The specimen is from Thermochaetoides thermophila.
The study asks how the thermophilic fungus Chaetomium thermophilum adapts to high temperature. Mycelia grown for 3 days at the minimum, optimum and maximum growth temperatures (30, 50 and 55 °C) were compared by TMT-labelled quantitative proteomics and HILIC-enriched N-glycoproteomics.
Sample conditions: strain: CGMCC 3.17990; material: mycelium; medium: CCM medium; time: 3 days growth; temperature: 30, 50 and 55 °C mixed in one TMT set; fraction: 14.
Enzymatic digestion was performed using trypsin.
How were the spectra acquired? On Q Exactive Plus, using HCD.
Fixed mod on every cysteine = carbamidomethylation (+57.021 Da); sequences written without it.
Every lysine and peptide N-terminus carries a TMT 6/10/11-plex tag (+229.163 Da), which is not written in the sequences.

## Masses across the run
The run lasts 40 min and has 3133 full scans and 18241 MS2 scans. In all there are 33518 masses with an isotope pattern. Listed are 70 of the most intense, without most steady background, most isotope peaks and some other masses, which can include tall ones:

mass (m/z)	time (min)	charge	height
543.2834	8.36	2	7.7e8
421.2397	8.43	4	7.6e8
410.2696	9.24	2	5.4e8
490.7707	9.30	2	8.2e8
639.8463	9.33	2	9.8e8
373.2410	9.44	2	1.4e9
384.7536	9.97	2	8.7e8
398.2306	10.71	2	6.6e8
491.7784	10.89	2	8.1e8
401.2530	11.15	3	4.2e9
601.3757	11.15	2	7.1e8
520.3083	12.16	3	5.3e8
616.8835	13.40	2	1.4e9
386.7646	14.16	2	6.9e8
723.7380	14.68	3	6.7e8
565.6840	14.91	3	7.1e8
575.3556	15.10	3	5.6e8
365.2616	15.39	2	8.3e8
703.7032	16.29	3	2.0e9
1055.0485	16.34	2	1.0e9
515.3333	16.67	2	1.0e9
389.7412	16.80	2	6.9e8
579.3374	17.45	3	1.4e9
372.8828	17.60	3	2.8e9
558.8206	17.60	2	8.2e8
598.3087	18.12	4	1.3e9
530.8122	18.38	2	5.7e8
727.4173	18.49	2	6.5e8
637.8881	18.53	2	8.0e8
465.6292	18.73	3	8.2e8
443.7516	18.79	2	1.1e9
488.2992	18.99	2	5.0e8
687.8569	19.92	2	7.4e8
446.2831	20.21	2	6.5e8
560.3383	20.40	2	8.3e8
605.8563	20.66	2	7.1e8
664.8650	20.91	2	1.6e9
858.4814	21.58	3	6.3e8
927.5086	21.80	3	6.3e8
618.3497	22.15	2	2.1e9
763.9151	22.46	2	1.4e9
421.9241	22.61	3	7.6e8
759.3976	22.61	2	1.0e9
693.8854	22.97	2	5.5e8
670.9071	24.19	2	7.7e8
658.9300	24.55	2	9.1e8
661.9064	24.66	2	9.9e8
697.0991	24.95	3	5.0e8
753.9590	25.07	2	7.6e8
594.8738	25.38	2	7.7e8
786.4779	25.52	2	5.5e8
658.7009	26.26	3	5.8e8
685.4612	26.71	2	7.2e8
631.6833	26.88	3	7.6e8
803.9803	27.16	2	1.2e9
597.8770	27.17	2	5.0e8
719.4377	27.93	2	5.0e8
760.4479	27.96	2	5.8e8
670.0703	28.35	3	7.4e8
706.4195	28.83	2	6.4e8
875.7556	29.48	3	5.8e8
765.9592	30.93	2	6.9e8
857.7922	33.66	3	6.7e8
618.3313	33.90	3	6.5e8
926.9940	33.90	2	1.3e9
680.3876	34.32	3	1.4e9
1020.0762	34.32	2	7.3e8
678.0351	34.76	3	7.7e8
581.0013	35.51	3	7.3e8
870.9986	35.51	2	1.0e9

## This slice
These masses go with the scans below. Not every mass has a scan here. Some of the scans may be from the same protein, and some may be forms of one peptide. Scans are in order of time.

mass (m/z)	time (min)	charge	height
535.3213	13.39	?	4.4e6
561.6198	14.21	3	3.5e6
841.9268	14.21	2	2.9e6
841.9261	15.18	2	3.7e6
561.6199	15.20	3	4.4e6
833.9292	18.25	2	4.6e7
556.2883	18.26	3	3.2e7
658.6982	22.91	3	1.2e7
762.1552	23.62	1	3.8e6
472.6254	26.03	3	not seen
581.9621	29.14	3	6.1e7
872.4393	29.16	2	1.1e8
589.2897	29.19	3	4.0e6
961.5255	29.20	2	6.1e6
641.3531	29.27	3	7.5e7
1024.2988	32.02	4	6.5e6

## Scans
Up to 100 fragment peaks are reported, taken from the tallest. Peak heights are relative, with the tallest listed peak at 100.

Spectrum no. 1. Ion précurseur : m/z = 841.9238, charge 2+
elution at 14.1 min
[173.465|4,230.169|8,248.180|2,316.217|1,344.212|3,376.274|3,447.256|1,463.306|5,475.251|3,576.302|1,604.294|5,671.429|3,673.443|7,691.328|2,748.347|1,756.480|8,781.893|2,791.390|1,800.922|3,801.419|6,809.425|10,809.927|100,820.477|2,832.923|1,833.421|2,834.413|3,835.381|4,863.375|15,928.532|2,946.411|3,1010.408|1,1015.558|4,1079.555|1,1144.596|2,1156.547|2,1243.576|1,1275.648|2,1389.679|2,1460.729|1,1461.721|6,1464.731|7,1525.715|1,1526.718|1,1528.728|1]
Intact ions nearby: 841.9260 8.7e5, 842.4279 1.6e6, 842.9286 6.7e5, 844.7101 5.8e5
Top hit: NMESGDM[Oxidation]PISK
Certainty: secure, 99%
Identified fragments: 230.169: cleaved tag, 316.217: a1, 344.212: b1, 376.274: y1, 447.256: a2, 463.306: y2, 475.251: b2, 576.302: a3, 604.294: b3, 673.443: y4, 691.328: b4, 748.347: b5, 756.480: y5-CH4SO, 809.927: precursor-CH4SO++, 820.477: y5, 832.923: precursor-H2O++, 833.421: precursor-H2O++ isotope, 835.381: a6, 863.375: b6, 928.532: y7-CH4SO, 946.411: b7-CH4SO, 1010.408: b7, 1015.558: y8-CH4SO, 1079.555: y8, 1144.596: y9-CH4SO, 1156.547: b9-CH4SO, 1243.576: b10-CH4SO, 1275.648: y10-CH4SO

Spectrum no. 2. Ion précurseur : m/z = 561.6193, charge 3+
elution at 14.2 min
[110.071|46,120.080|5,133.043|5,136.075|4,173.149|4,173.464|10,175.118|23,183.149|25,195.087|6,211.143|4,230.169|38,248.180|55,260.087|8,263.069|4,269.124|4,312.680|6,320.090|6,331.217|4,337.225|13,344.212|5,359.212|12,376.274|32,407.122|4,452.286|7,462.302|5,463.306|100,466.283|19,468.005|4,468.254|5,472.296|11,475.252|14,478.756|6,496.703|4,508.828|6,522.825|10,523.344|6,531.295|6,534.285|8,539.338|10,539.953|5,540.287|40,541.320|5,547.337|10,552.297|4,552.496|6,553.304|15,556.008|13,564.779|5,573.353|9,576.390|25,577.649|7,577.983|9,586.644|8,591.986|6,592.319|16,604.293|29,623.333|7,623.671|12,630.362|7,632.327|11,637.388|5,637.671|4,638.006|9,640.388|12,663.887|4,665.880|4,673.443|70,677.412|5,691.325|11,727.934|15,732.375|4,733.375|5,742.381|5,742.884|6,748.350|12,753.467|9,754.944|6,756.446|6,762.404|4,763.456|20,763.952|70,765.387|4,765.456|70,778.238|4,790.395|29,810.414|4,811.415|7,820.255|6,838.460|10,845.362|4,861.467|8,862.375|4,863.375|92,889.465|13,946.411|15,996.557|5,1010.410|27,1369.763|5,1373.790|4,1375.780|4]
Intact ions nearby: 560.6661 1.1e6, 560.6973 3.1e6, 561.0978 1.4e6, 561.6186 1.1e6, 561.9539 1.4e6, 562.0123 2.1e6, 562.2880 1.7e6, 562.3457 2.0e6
The same neutral mass as scan 1, in a different charge state and at about the same time. Shared peaks include that scan's b3, b4, b5, b6, b7, y1, y2 and y4.
Top hit: NMESGDM[Oxidation]PISK
Certainty: secure, 99%
Identified fragments: 230.169: cleaved tag, 260.087: internal SGD, 320.090: internal GDM[Oxidation], 337.225: y4++, 344.212: b1, 376.274: y1, 407.122: internal SGDM[Oxidation], 463.306: y2, 468.254: y6++, 475.252: b2, 540.287: y8++, 576.390: y3, 604.293: b3, 673.443: y4, 691.325: b4, 748.350: b5, 845.362: b6-H2O, 863.375: b6, 946.411: b7-CH4SO, 1010.410: b7

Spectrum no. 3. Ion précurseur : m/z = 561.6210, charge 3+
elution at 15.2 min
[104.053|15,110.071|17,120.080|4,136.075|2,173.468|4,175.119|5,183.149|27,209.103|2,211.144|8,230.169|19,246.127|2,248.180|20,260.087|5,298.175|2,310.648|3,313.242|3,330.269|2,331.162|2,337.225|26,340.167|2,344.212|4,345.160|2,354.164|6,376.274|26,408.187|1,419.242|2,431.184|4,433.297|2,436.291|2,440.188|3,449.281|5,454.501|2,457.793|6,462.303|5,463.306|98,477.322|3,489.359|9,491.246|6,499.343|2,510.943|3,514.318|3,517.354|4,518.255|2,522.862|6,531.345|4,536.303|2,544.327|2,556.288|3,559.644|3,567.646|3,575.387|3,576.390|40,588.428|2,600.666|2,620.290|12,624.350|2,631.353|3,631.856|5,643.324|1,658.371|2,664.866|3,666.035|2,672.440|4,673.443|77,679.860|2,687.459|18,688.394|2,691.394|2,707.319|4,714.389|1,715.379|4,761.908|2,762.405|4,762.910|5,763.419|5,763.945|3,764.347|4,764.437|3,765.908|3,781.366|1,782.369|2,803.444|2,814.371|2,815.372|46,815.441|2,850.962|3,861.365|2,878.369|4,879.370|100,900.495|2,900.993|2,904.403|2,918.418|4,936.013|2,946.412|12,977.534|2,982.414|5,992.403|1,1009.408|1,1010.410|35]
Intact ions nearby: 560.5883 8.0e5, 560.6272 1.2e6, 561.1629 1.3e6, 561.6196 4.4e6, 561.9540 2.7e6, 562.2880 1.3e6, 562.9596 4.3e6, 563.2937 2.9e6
Same precursor as scan 2. A modification may sit on another residue here, which would move the fragments between the two sites. The peaks in common include that scan's b1, b7, y1, y2, y3, y4 and y4++.
Top hit: NM[Oxidation]ESGDMPISK
Certainty: secure, 99%
Identified fragments: 104.053: imm. M, 183.149: internal PI-CO, 211.144: internal PI, 230.169: cleaved tag, 260.087: internal SGD, 298.175: internal PIS, 337.225: y4++, 344.212: b1, 376.274: y1, 463.306: y2, 491.246: b2, 556.288: b3-CH4SO, 576.390: y3, 620.290: b3, 643.324: b4-CH4SO, 673.443: y4, 707.319: b4, 764.347: b5, 815.372: b6-CH4SO, 861.365: b6-H2O, 879.370: b6, 946.412: b7-CH4SO, 982.414: a7, 992.403: b7-H2O, 1010.410: b7

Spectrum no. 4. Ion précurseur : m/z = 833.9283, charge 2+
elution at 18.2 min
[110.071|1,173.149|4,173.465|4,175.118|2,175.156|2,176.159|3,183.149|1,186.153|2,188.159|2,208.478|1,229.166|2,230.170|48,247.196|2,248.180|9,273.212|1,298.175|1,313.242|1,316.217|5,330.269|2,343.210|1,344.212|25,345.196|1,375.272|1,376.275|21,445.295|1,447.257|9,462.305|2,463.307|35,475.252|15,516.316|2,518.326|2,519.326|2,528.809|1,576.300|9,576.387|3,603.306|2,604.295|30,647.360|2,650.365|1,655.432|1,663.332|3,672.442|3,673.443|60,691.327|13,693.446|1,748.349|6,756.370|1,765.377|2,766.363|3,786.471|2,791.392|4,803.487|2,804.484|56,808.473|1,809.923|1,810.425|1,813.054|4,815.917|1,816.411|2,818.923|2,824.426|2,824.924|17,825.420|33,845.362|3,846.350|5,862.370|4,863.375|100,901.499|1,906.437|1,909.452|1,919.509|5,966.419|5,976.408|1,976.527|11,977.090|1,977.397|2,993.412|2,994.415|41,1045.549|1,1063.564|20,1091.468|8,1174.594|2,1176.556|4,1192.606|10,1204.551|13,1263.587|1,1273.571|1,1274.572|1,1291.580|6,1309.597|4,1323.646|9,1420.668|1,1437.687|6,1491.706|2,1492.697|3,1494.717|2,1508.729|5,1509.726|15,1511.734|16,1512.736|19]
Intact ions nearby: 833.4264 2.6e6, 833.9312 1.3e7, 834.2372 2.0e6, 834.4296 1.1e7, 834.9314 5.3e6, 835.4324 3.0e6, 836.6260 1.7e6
Compared with scan 1, the neutral mass is about 15.99 Da lighter. The peaks in common include that scan's b2, b3, b4, b5, b6, y1, y2 and y4. Shifted by that mass: that scan's b7 to 994.415, y5 to 804.484, y8 to 1063.564.
Top hit: NMESGDMPISK
Certainty: secure, 99%
Identified fragments: 230.170: cleaved tag, 298.175: internal PIS, 316.217: a1, 344.212: b1, 376.275: y1, 445.295: y2-H2O, 447.257: a2, 463.307: y2, 475.252: b2, 576.300: a3, 576.387: y3, 604.295: b3, 655.432: y4-H2O, 663.332: a4, 673.443: y4, 691.327: b4, 748.349: b5, 786.471: y5-H2O, 804.484: y5, 824.924: precursor-H2O++, 825.420: precursor-NH3++, 845.362: b6-H2O, 846.350: b6-NH3, 863.375: b6, 901.499: y6-H2O, 919.509: y6, 966.419: a7, 976.408: b7-H2O, 976.527: y7, 977.397: b7-NH3, 994.415: b7, 1045.549: y8-H2O, 1063.564: y8, 1091.468: b8, 1174.594: y9-H2O, 1176.556: a9, 1192.606: y9, 1204.551: b9, 1263.587: a10, 1273.571: b10-H2O, 1274.572: b10-H2O isotope, 1291.580: b10, 1323.646: y10

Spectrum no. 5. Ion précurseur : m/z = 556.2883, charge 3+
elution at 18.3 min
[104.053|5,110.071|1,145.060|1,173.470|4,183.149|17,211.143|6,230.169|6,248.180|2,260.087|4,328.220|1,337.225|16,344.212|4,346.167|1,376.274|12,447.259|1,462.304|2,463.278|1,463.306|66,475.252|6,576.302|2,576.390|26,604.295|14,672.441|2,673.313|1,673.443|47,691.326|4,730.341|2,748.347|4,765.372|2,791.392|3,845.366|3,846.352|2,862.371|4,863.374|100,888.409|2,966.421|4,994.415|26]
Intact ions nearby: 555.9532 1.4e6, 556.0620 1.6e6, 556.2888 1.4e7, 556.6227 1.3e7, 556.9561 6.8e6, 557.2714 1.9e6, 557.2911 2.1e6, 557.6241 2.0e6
Same neutral mass as scan 4, in a different charge state and at about the same time. Recurring here: scan 4's b4, b5, b6, b7, y1, y2, y3 and y4.
Top hit: NMESGDMPISK
Certainty: secure, 99%
Identified fragments: 104.053: imm. M, 145.060: internal SG, 183.149: internal PI-CO, 211.143: internal PI, 230.169: cleaved tag, 260.087: internal SGD, 328.220: y4-H2O++, 337.225: y4++, 344.212: b1, 376.274: y1, 447.259: a2, 463.306: y2, 475.252: b2, 576.302: a3, 576.390: y3, 604.295: b3, 673.313: b4-H2O, 673.443: y4, 691.326: b4, 730.341: b5-H2O, 748.347: b5, 845.366: b6-H2O, 846.352: b6-NH3, 863.374: b6, 966.421: a7, 994.415: b7

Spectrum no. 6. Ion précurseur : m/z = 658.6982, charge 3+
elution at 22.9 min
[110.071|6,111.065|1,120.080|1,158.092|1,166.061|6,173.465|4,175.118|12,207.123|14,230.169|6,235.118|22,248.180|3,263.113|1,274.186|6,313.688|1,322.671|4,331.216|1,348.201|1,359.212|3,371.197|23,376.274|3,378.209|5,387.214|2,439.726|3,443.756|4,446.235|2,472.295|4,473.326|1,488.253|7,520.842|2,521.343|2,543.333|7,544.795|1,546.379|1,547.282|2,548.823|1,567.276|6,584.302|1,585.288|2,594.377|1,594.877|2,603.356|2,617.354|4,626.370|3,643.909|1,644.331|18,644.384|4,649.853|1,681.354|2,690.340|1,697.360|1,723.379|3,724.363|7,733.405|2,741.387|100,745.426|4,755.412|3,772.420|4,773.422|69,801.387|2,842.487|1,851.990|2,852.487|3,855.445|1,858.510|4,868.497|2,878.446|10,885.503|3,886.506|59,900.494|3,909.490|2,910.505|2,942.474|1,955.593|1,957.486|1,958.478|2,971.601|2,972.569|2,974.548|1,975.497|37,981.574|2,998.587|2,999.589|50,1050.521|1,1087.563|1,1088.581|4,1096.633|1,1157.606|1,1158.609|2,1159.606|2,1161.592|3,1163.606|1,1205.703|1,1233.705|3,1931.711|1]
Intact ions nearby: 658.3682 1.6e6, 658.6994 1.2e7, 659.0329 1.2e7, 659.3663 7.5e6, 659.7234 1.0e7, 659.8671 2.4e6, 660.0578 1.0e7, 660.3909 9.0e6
Top hit: ELATEILPHPPTGVDR
Certainty: secure, 99%
Identified fragments: 110.071: imm. H, 158.092: y1-NH3, 175.118: y1, 207.123: internal PH-CO, 230.169: cleaved tag, 235.118: internal PH, 322.671: y6++, 331.216: a1, 348.201: internal LPH, 359.212: b1, 371.197: y7++, 439.726: y8++, 446.235: y4, 472.295: b2, 488.253: y9++, 543.333: b3, 544.795: y10++, 547.282: y5, 567.276: internal PPTGVD, 617.354: b9++, 626.370: b4-H2O, 644.331: y6, 644.384: b4, 723.379: y7-H2O, 724.363: y7-NH3, 741.387: y7, 745.426: a5, 755.412: b5-H2O, 773.422: b5, 858.510: a6, 868.497: b6-H2O, 878.446: y8, 886.506: b6, 900.494: b15++, 957.486: y9-H2O, 958.478: y9-NH3, 971.601: a7, 975.497: y9, 981.574: b7-H2O, 999.589: b7, 1088.581: y10, 1096.633: b8, 1205.703: a9, 1233.705: b9

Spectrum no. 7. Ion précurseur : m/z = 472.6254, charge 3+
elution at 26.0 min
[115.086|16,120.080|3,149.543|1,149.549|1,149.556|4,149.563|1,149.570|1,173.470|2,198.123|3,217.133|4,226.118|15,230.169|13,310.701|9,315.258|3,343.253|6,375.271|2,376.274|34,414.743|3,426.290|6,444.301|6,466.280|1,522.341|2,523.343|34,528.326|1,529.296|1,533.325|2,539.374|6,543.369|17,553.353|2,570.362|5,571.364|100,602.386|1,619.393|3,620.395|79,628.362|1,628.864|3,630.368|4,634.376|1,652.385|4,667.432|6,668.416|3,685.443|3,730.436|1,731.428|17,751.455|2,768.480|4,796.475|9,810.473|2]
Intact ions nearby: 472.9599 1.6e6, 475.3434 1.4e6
Top hit: LEVPQPFK
Certainty: secure, 99%
Identified fragments: 120.080: imm. F, 198.123: internal PQ-CO, 226.118: internal PQ, 230.169: cleaved tag, 310.701: y3++, 315.258: a1, 343.253: b1, 376.274: y1, 414.743: y5-NH3++, 444.301: a2, 523.343: y2, 543.369: a3, 553.353: b3-H2O, 571.364: b3, 602.386: y3-H2O, 620.395: y3, 668.416: b4, 731.428: y4-NH3, 768.480: a5, 796.475: b5

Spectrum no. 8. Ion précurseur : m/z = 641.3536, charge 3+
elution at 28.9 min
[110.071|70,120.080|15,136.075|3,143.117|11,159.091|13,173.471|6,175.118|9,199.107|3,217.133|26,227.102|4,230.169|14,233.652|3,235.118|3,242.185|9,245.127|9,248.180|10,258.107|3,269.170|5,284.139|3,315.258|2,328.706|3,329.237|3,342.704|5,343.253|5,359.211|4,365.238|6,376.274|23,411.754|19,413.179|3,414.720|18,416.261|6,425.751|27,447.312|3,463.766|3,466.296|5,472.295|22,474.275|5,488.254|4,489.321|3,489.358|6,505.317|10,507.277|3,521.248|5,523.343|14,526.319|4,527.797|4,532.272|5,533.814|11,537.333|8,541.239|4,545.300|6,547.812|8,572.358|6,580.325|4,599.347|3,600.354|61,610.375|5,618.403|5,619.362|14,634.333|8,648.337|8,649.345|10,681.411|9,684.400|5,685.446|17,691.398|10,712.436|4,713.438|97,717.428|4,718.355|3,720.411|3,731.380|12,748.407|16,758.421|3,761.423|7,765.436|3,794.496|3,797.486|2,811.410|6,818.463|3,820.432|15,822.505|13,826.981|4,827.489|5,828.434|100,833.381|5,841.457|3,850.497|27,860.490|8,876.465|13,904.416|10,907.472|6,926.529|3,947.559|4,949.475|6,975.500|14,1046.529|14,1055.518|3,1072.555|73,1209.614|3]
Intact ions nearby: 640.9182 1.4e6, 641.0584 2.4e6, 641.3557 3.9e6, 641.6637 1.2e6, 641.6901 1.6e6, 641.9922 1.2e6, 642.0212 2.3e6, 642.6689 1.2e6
Top hit: IEQLHPFPWEQLR
Certainty: secure, 99%
Identified fragments: 110.071: imm. H, 120.080: imm. F, 159.091: imm. W, 175.118: y1, 217.133: internal PF-CO, 230.169: cleaved tag, 235.118: internal HP, 245.127: internal PF, 258.107: internal EQ, 284.139: internal PW, 315.258: a1, 343.253: b1, 413.179: internal PWE, 414.720: y6++, 416.261: y3, 425.751: b5++, 472.295: b2, 474.275: b6++, 488.254: y7++, 541.239: internal PWEQ, 545.300: y4, 547.812: b7++, 572.358: a3, 600.354: b3, 685.446: a4, 713.438: b4, 731.380: y5, 811.410: y6-NH3, 822.505: a5, 828.434: y6, 850.497: b5, 975.500: y7, 1055.518: y8-NH3, 1072.555: y8, 1209.614: y9
Another precursor seems to contribute: EIFEQPESVINTMR, charge 3, m/z 641.33; its peaks: 521.248: y4, 619.362: b3, 634.333: y5, 748.407: b4, 820.432: y7, 876.465: b5, 949.475: y8, 1046.529: y9

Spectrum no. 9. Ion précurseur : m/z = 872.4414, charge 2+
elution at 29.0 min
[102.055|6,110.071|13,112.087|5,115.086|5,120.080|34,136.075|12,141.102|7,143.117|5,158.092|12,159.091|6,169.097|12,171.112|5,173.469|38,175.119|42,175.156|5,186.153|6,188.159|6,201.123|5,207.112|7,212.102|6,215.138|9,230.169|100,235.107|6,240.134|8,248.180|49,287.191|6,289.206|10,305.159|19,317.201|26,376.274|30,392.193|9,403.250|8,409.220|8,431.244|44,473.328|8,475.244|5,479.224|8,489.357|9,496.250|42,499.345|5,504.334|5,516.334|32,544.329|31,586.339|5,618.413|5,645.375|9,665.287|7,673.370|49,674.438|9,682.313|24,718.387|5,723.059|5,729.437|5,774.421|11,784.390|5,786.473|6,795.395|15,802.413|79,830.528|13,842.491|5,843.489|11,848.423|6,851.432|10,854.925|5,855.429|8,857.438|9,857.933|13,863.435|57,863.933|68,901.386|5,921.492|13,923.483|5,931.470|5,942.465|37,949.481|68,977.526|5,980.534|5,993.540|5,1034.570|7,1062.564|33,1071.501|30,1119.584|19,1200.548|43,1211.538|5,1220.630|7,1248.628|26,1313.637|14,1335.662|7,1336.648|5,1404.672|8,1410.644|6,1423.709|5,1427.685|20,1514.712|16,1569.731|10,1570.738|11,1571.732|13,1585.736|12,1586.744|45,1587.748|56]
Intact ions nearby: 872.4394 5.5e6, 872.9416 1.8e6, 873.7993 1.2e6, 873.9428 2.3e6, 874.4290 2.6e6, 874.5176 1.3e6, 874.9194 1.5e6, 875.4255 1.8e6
Top hit: SNIEEFIGESSFR
Certainty: secure, 99%
Identified fragments: 102.055: imm. E, 112.087: imm. R-NH3, 120.080: imm. F, 143.117: internal IG-CO, 158.092: y1-NH3, 171.112: internal IG, 175.119: y1, 207.112: internal SF-CO, 230.169: cleaved tag, 235.107: internal SF, 289.206: a1, 305.159: y2-NH3, 317.201: b1, 392.193: y3-NH3, 403.250: a2, 409.220: y3, 431.244: b2, 479.224: y4-NH3, 496.250: y4, 516.334: a3, 544.329: b3, 645.375: a4, 665.287: y6-NH3, 673.370: b4, 682.313: y6, 774.421: a5, 795.395: y7, 802.413: b5, 863.435: precursor-H2O++, 863.933: precursor-NH3++, 931.470: b6-H2O, 942.465: y8, 949.481: b6, 1034.570: a7, 1062.564: b7, 1071.501: y9, 1119.584: b8, 1200.548: y10, 1220.630: a9, 1248.628: b9, 1313.637: y11, 1335.662: b10, 1404.672: b11-H2O, 1410.644: y12-NH3, 1427.685: y12

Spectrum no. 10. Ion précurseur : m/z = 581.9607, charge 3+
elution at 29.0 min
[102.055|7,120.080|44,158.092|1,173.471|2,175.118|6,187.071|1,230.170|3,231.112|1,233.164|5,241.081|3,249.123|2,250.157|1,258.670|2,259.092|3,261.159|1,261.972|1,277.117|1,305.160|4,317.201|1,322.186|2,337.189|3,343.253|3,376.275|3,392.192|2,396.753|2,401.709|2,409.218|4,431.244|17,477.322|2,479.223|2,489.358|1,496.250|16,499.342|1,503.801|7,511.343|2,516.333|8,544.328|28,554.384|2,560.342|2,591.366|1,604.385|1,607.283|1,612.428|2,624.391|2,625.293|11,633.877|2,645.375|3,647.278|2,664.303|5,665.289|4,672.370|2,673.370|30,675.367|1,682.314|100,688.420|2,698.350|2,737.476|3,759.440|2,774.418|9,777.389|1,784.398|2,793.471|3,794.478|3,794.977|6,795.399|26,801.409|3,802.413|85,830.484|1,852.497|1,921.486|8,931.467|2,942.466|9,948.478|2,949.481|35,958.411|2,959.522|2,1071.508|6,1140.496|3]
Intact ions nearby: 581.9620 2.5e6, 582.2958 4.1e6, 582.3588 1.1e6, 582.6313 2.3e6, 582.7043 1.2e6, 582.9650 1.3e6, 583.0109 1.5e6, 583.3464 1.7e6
The same neutral mass as scan 9, at another charge and at about the same time. The peaks in common include that scan's b6, y1, y3, y4, y6, y7, y8 and y9.
Top hit: SNIEEFIGESSFR
Certainty: secure, 99%
Identified fragments: 102.055: imm. E, 120.080: imm. F, 158.092: y1-NH3, 175.118: y1, 187.071: internal GE, 230.170: cleaved tag, 233.164: internal FI-CO, 241.081: internal EE-H2O, 249.123: internal EF-CO, 259.092: internal EE, 261.159: internal FI, 277.117: internal EF, 305.160: y2-NH3, 317.201: b1, 322.186: y2, 392.192: y3-NH3, 409.218: y3, 431.244: b2, 479.223: y4-NH3, 496.250: y4, 516.333: a3, 544.328: b3, 607.283: y5-H2O, 625.293: y5, 645.375: a4, 664.303: y6-H2O, 665.289: y6-NH3, 673.370: b4, 682.314: y6, 774.418: a5, 777.389: y7-H2O, 784.398: b5-H2O, 795.399: y7, 802.413: b5, 921.486: a6, 931.467: b6-H2O, 942.466: y8, 949.481: b6, 1071.508: y9

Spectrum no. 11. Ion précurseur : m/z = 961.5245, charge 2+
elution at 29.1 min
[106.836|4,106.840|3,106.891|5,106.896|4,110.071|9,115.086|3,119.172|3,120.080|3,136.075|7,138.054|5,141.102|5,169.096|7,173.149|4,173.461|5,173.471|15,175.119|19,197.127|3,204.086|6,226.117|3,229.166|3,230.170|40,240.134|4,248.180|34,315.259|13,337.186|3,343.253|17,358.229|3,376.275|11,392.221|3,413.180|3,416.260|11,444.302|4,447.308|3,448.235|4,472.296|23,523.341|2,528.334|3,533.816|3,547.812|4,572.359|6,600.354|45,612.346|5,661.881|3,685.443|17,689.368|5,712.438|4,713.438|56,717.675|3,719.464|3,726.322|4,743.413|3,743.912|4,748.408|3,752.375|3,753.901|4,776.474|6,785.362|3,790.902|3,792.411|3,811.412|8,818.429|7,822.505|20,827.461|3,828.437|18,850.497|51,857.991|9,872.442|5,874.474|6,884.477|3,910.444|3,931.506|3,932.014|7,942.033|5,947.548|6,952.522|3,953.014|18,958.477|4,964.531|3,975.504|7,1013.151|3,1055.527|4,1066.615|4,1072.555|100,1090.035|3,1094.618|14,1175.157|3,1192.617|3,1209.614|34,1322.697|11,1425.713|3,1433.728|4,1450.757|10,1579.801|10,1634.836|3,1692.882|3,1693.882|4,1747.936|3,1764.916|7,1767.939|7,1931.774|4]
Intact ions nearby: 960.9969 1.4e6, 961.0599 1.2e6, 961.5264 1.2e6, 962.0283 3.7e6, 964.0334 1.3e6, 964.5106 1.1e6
The same neutral mass as scan 8, at another charge and at about the same time. The peaks in common include that scan's b5, b7++, y1, y3, y6, y7, y8 and y9.
Top hit: IEQLHPFPWEQLR
Certainty: secure, 99%
Identified fragments: 110.071: imm. H, 120.080: imm. F, 175.119: y1, 230.170: cleaved tag, 315.259: a1, 343.253: b1, 413.180: internal PWE, 416.260: y3, 444.302: a2, 472.296: b2, 547.812: b7++, 572.359: a3, 600.354: b3, 685.443: a4, 713.438: b4, 753.901: b10++, 785.362: internal PFPWEQ, 811.412: y6-NH3, 822.505: a5, 828.437: y6, 850.497: b5, 874.474: b12++, 947.548: b6, 952.522: precursor-H2O++, 953.014: precursor-NH3++, 958.477: y7-NH3, 975.504: y7, 1055.527: y8-NH3, 1066.615: a7, 1072.555: y8, 1094.618: b7, 1209.614: y9, 1322.697: y10, 1433.728: y11-NH3, 1450.757: y11, 1579.801: y12, 1634.836: b11, 1747.936: b12

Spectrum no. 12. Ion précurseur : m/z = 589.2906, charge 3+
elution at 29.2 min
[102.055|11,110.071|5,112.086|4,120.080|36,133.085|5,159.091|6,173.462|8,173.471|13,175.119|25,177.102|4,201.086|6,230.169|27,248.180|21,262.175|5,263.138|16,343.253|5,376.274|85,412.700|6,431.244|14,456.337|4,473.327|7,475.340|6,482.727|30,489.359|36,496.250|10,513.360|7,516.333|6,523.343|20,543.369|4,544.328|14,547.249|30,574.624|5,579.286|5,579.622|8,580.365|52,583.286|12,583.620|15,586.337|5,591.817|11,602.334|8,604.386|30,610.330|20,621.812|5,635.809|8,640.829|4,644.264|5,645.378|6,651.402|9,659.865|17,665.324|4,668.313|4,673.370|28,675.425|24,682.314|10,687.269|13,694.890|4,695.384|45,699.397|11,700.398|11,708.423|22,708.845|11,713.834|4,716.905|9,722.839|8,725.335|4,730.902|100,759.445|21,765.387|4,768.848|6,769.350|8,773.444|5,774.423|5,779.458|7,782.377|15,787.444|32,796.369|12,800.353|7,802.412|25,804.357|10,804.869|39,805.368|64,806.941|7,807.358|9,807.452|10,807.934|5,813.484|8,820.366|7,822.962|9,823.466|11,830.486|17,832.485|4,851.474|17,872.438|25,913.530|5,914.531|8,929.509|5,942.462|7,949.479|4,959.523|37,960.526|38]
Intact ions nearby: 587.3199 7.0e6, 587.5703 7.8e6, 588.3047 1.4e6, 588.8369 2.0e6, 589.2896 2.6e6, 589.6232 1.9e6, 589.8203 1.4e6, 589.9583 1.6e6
Top hit: unassigned

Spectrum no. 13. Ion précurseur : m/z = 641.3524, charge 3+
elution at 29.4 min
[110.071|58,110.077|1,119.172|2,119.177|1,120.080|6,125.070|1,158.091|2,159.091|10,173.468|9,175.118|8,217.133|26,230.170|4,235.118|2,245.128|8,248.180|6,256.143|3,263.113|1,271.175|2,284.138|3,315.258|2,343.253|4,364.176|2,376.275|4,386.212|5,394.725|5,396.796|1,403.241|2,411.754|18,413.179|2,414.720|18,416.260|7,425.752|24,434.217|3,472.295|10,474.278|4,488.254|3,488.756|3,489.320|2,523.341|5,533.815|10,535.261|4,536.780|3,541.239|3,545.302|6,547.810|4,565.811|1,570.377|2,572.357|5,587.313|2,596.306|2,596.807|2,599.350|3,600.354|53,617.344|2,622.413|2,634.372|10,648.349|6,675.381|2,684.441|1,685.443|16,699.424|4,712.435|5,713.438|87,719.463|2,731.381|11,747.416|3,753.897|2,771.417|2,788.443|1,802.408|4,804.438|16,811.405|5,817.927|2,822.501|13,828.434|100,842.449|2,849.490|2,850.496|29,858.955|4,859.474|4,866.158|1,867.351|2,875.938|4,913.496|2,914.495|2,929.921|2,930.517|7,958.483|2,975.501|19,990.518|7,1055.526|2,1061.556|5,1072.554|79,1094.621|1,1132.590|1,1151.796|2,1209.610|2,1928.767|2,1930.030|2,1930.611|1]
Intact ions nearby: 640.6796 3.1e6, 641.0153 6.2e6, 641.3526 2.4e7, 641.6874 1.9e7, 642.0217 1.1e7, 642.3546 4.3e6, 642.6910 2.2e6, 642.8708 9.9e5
Same neutral mass as scan 11, at another charge and at about the same time. Shared peaks include that scan's b7++, b10++, y1, y3, y6, y7, y8 and y9.
Top hit: IEQLHPFPWEQLR
Certainty: secure, 99%
Identified fragments: 110.071: imm. H, 120.080: imm. F, 158.091: y1-NH3, 159.091: imm. W, 175.118: y1, 217.133: internal PF-CO, 230.170: cleaved tag, 235.118: internal HP, 245.128: internal PF, 256.143: internal PW-CO, 271.175: y2-NH3, 284.138: internal PW, 315.258: a1, 343.253: b1, 413.179: internal PWE, 414.720: y6++, 416.260: y3, 425.752: b5++, 472.295: b2, 474.278: b6++, 488.254: y7++, 488.756: y7++ isotope, 536.780: y8++, 541.239: internal PWEQ, 545.302: y4, 547.810: b7++, 572.357: a3, 596.306: y9-H2O++, 596.807: y9-H2O++ isotope, 600.354: b3, 685.443: a4, 713.438: b4, 731.381: y5, 753.897: b10++, 811.405: y6-NH3, 817.927: b11++, 822.501: a5, 828.434: y6, 850.496: b5, 930.517: b6-NH3, 958.483: y7-NH3, 975.501: y7, 1055.526: y8-NH3, 1072.554: y8, 1094.621: b7, 1209.610: y9

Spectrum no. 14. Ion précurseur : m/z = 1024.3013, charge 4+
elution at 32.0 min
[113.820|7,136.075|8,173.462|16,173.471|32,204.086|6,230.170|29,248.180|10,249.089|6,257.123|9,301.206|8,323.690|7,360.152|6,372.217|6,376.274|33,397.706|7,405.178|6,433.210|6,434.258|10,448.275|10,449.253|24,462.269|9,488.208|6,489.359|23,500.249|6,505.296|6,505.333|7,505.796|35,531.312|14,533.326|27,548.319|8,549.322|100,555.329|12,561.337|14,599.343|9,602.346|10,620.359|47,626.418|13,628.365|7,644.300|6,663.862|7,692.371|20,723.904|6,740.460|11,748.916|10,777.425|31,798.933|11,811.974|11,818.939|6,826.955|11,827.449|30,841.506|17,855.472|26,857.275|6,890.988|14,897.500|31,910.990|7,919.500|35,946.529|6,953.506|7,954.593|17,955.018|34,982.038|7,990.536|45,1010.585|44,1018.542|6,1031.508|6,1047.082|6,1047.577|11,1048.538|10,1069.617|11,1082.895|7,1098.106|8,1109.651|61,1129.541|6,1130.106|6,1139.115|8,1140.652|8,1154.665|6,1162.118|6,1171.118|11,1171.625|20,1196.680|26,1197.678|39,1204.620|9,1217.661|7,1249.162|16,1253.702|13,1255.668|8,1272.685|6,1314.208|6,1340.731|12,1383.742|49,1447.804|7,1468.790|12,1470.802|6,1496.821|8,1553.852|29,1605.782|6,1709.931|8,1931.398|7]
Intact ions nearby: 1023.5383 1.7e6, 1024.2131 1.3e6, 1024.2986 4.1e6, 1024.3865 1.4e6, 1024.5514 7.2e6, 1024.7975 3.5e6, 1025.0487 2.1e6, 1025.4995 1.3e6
Top hit: AFTPPPGLVSGSQQGVM[Oxidation]TLAAGAGVGIGEGADLTNHLK selected as M+1
Certainty: secure, 99%
Identified fragments: 230.170: cleaved tag, 249.089: internal M[Oxidation]T, 257.123: internal QQ, 301.206: b1, 360.152: internal SGSQ, 376.274: y1, 405.178: internal GVM[Oxidation]T, 433.210: internal M[Oxidation]TLA, 448.275: b2, 462.269: internal PPPGL, 489.359: y2, 531.312: b3-H2O, 549.322: b3, 561.337: internal PPPGLV, 599.343: y9++, 626.418: y3, 628.365: b4-H2O, 663.862: y10++, 692.371: y11++, 740.460: y4, 748.916: y12++, 777.425: y13++, 826.955: y14++, 841.506: y5, 855.472: y15++, 890.988: y16++, 897.500: b7, 910.990: y17-NH3++, 919.500: y17++, 954.593: y6, 955.018: y18++, 990.536: y19++, 1010.585: b8, 1047.082: y20++, 1047.577: y20++ isotope, 1069.617: y7, 1109.651: b9, 1139.115: y22-CH4SO++, 1140.652: y8, 1162.118: y22-H2O++, 1171.118: y22++, 1171.625: y22++ isotope, 1196.680: b10, 1197.678: y9, 1249.162: y24++, 1253.702: b11, 1340.731: b12, 1383.742: y11, 1468.790: b13, 1496.821: y12, 1553.852: y13, 1709.931: y15

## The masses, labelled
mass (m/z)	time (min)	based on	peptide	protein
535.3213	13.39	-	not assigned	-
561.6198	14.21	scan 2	NMESGDM[Oxidation]PISK	2-oxoglutarate dehydrogenase, mitochondrial (G0RZ09)
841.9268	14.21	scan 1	NMESGDM[Oxidation]PISK	2-oxoglutarate dehydrogenase, mitochondrial (G0RZ09)
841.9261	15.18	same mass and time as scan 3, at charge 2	NM[Oxidation]ESGDMPISK	2-oxoglutarate dehydrogenase, mitochondrial (G0RZ09)
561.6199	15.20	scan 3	NM[Oxidation]ESGDMPISK	2-oxoglutarate dehydrogenase, mitochondrial (G0RZ09)
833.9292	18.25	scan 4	NMESGDMPISK	2-oxoglutarate dehydrogenase, mitochondrial (G0RZ09)
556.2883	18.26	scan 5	NMESGDMPISK	2-oxoglutarate dehydrogenase, mitochondrial (G0RZ09)
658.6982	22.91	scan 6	ELATEILPHPPTGVDR	2-oxoglutarate dehydrogenase, mitochondrial (G0RZ09)
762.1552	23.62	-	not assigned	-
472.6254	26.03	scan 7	LEVPQPFK	2-oxoglutarate dehydrogenase, mitochondrial (G0RZ09)
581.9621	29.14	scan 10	SNIEEFIGESSFR	2-oxoglutarate dehydrogenase, mitochondrial (G0RZ09)
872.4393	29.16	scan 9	SNIEEFIGESSFR	2-oxoglutarate dehydrogenase, mitochondrial (G0RZ09)
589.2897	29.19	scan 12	not assigned	-
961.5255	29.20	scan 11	IEQLHPFPWEQLR	2-oxoglutarate dehydrogenase, mitochondrial (G0RZ09)
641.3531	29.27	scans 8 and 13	IEQLHPFPWEQLR	2-oxoglutarate dehydrogenase, mitochondrial (G0RZ09)
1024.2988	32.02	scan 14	AFTPPPGLVSGSQQGVM[Oxidation]TLAAGAGVGIGEGADLTNHLK selected as M+1	2-oxoglutarate dehydrogenase, mitochondrial (G0RZ09)

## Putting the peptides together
- Scans 1, 2, 3, 4, 5, 6, 7, 8, 9, 10, 11, 13 and 14: 6 peptides of 2-oxoglutarate dehydrogenase, mitochondrial (CTHT_0001270, G0RZ09, Chaetomium thermophilum). These scans cover residues 95-143, 252-259, 610-625, 880-892 and 942-954 of its 1042 residues.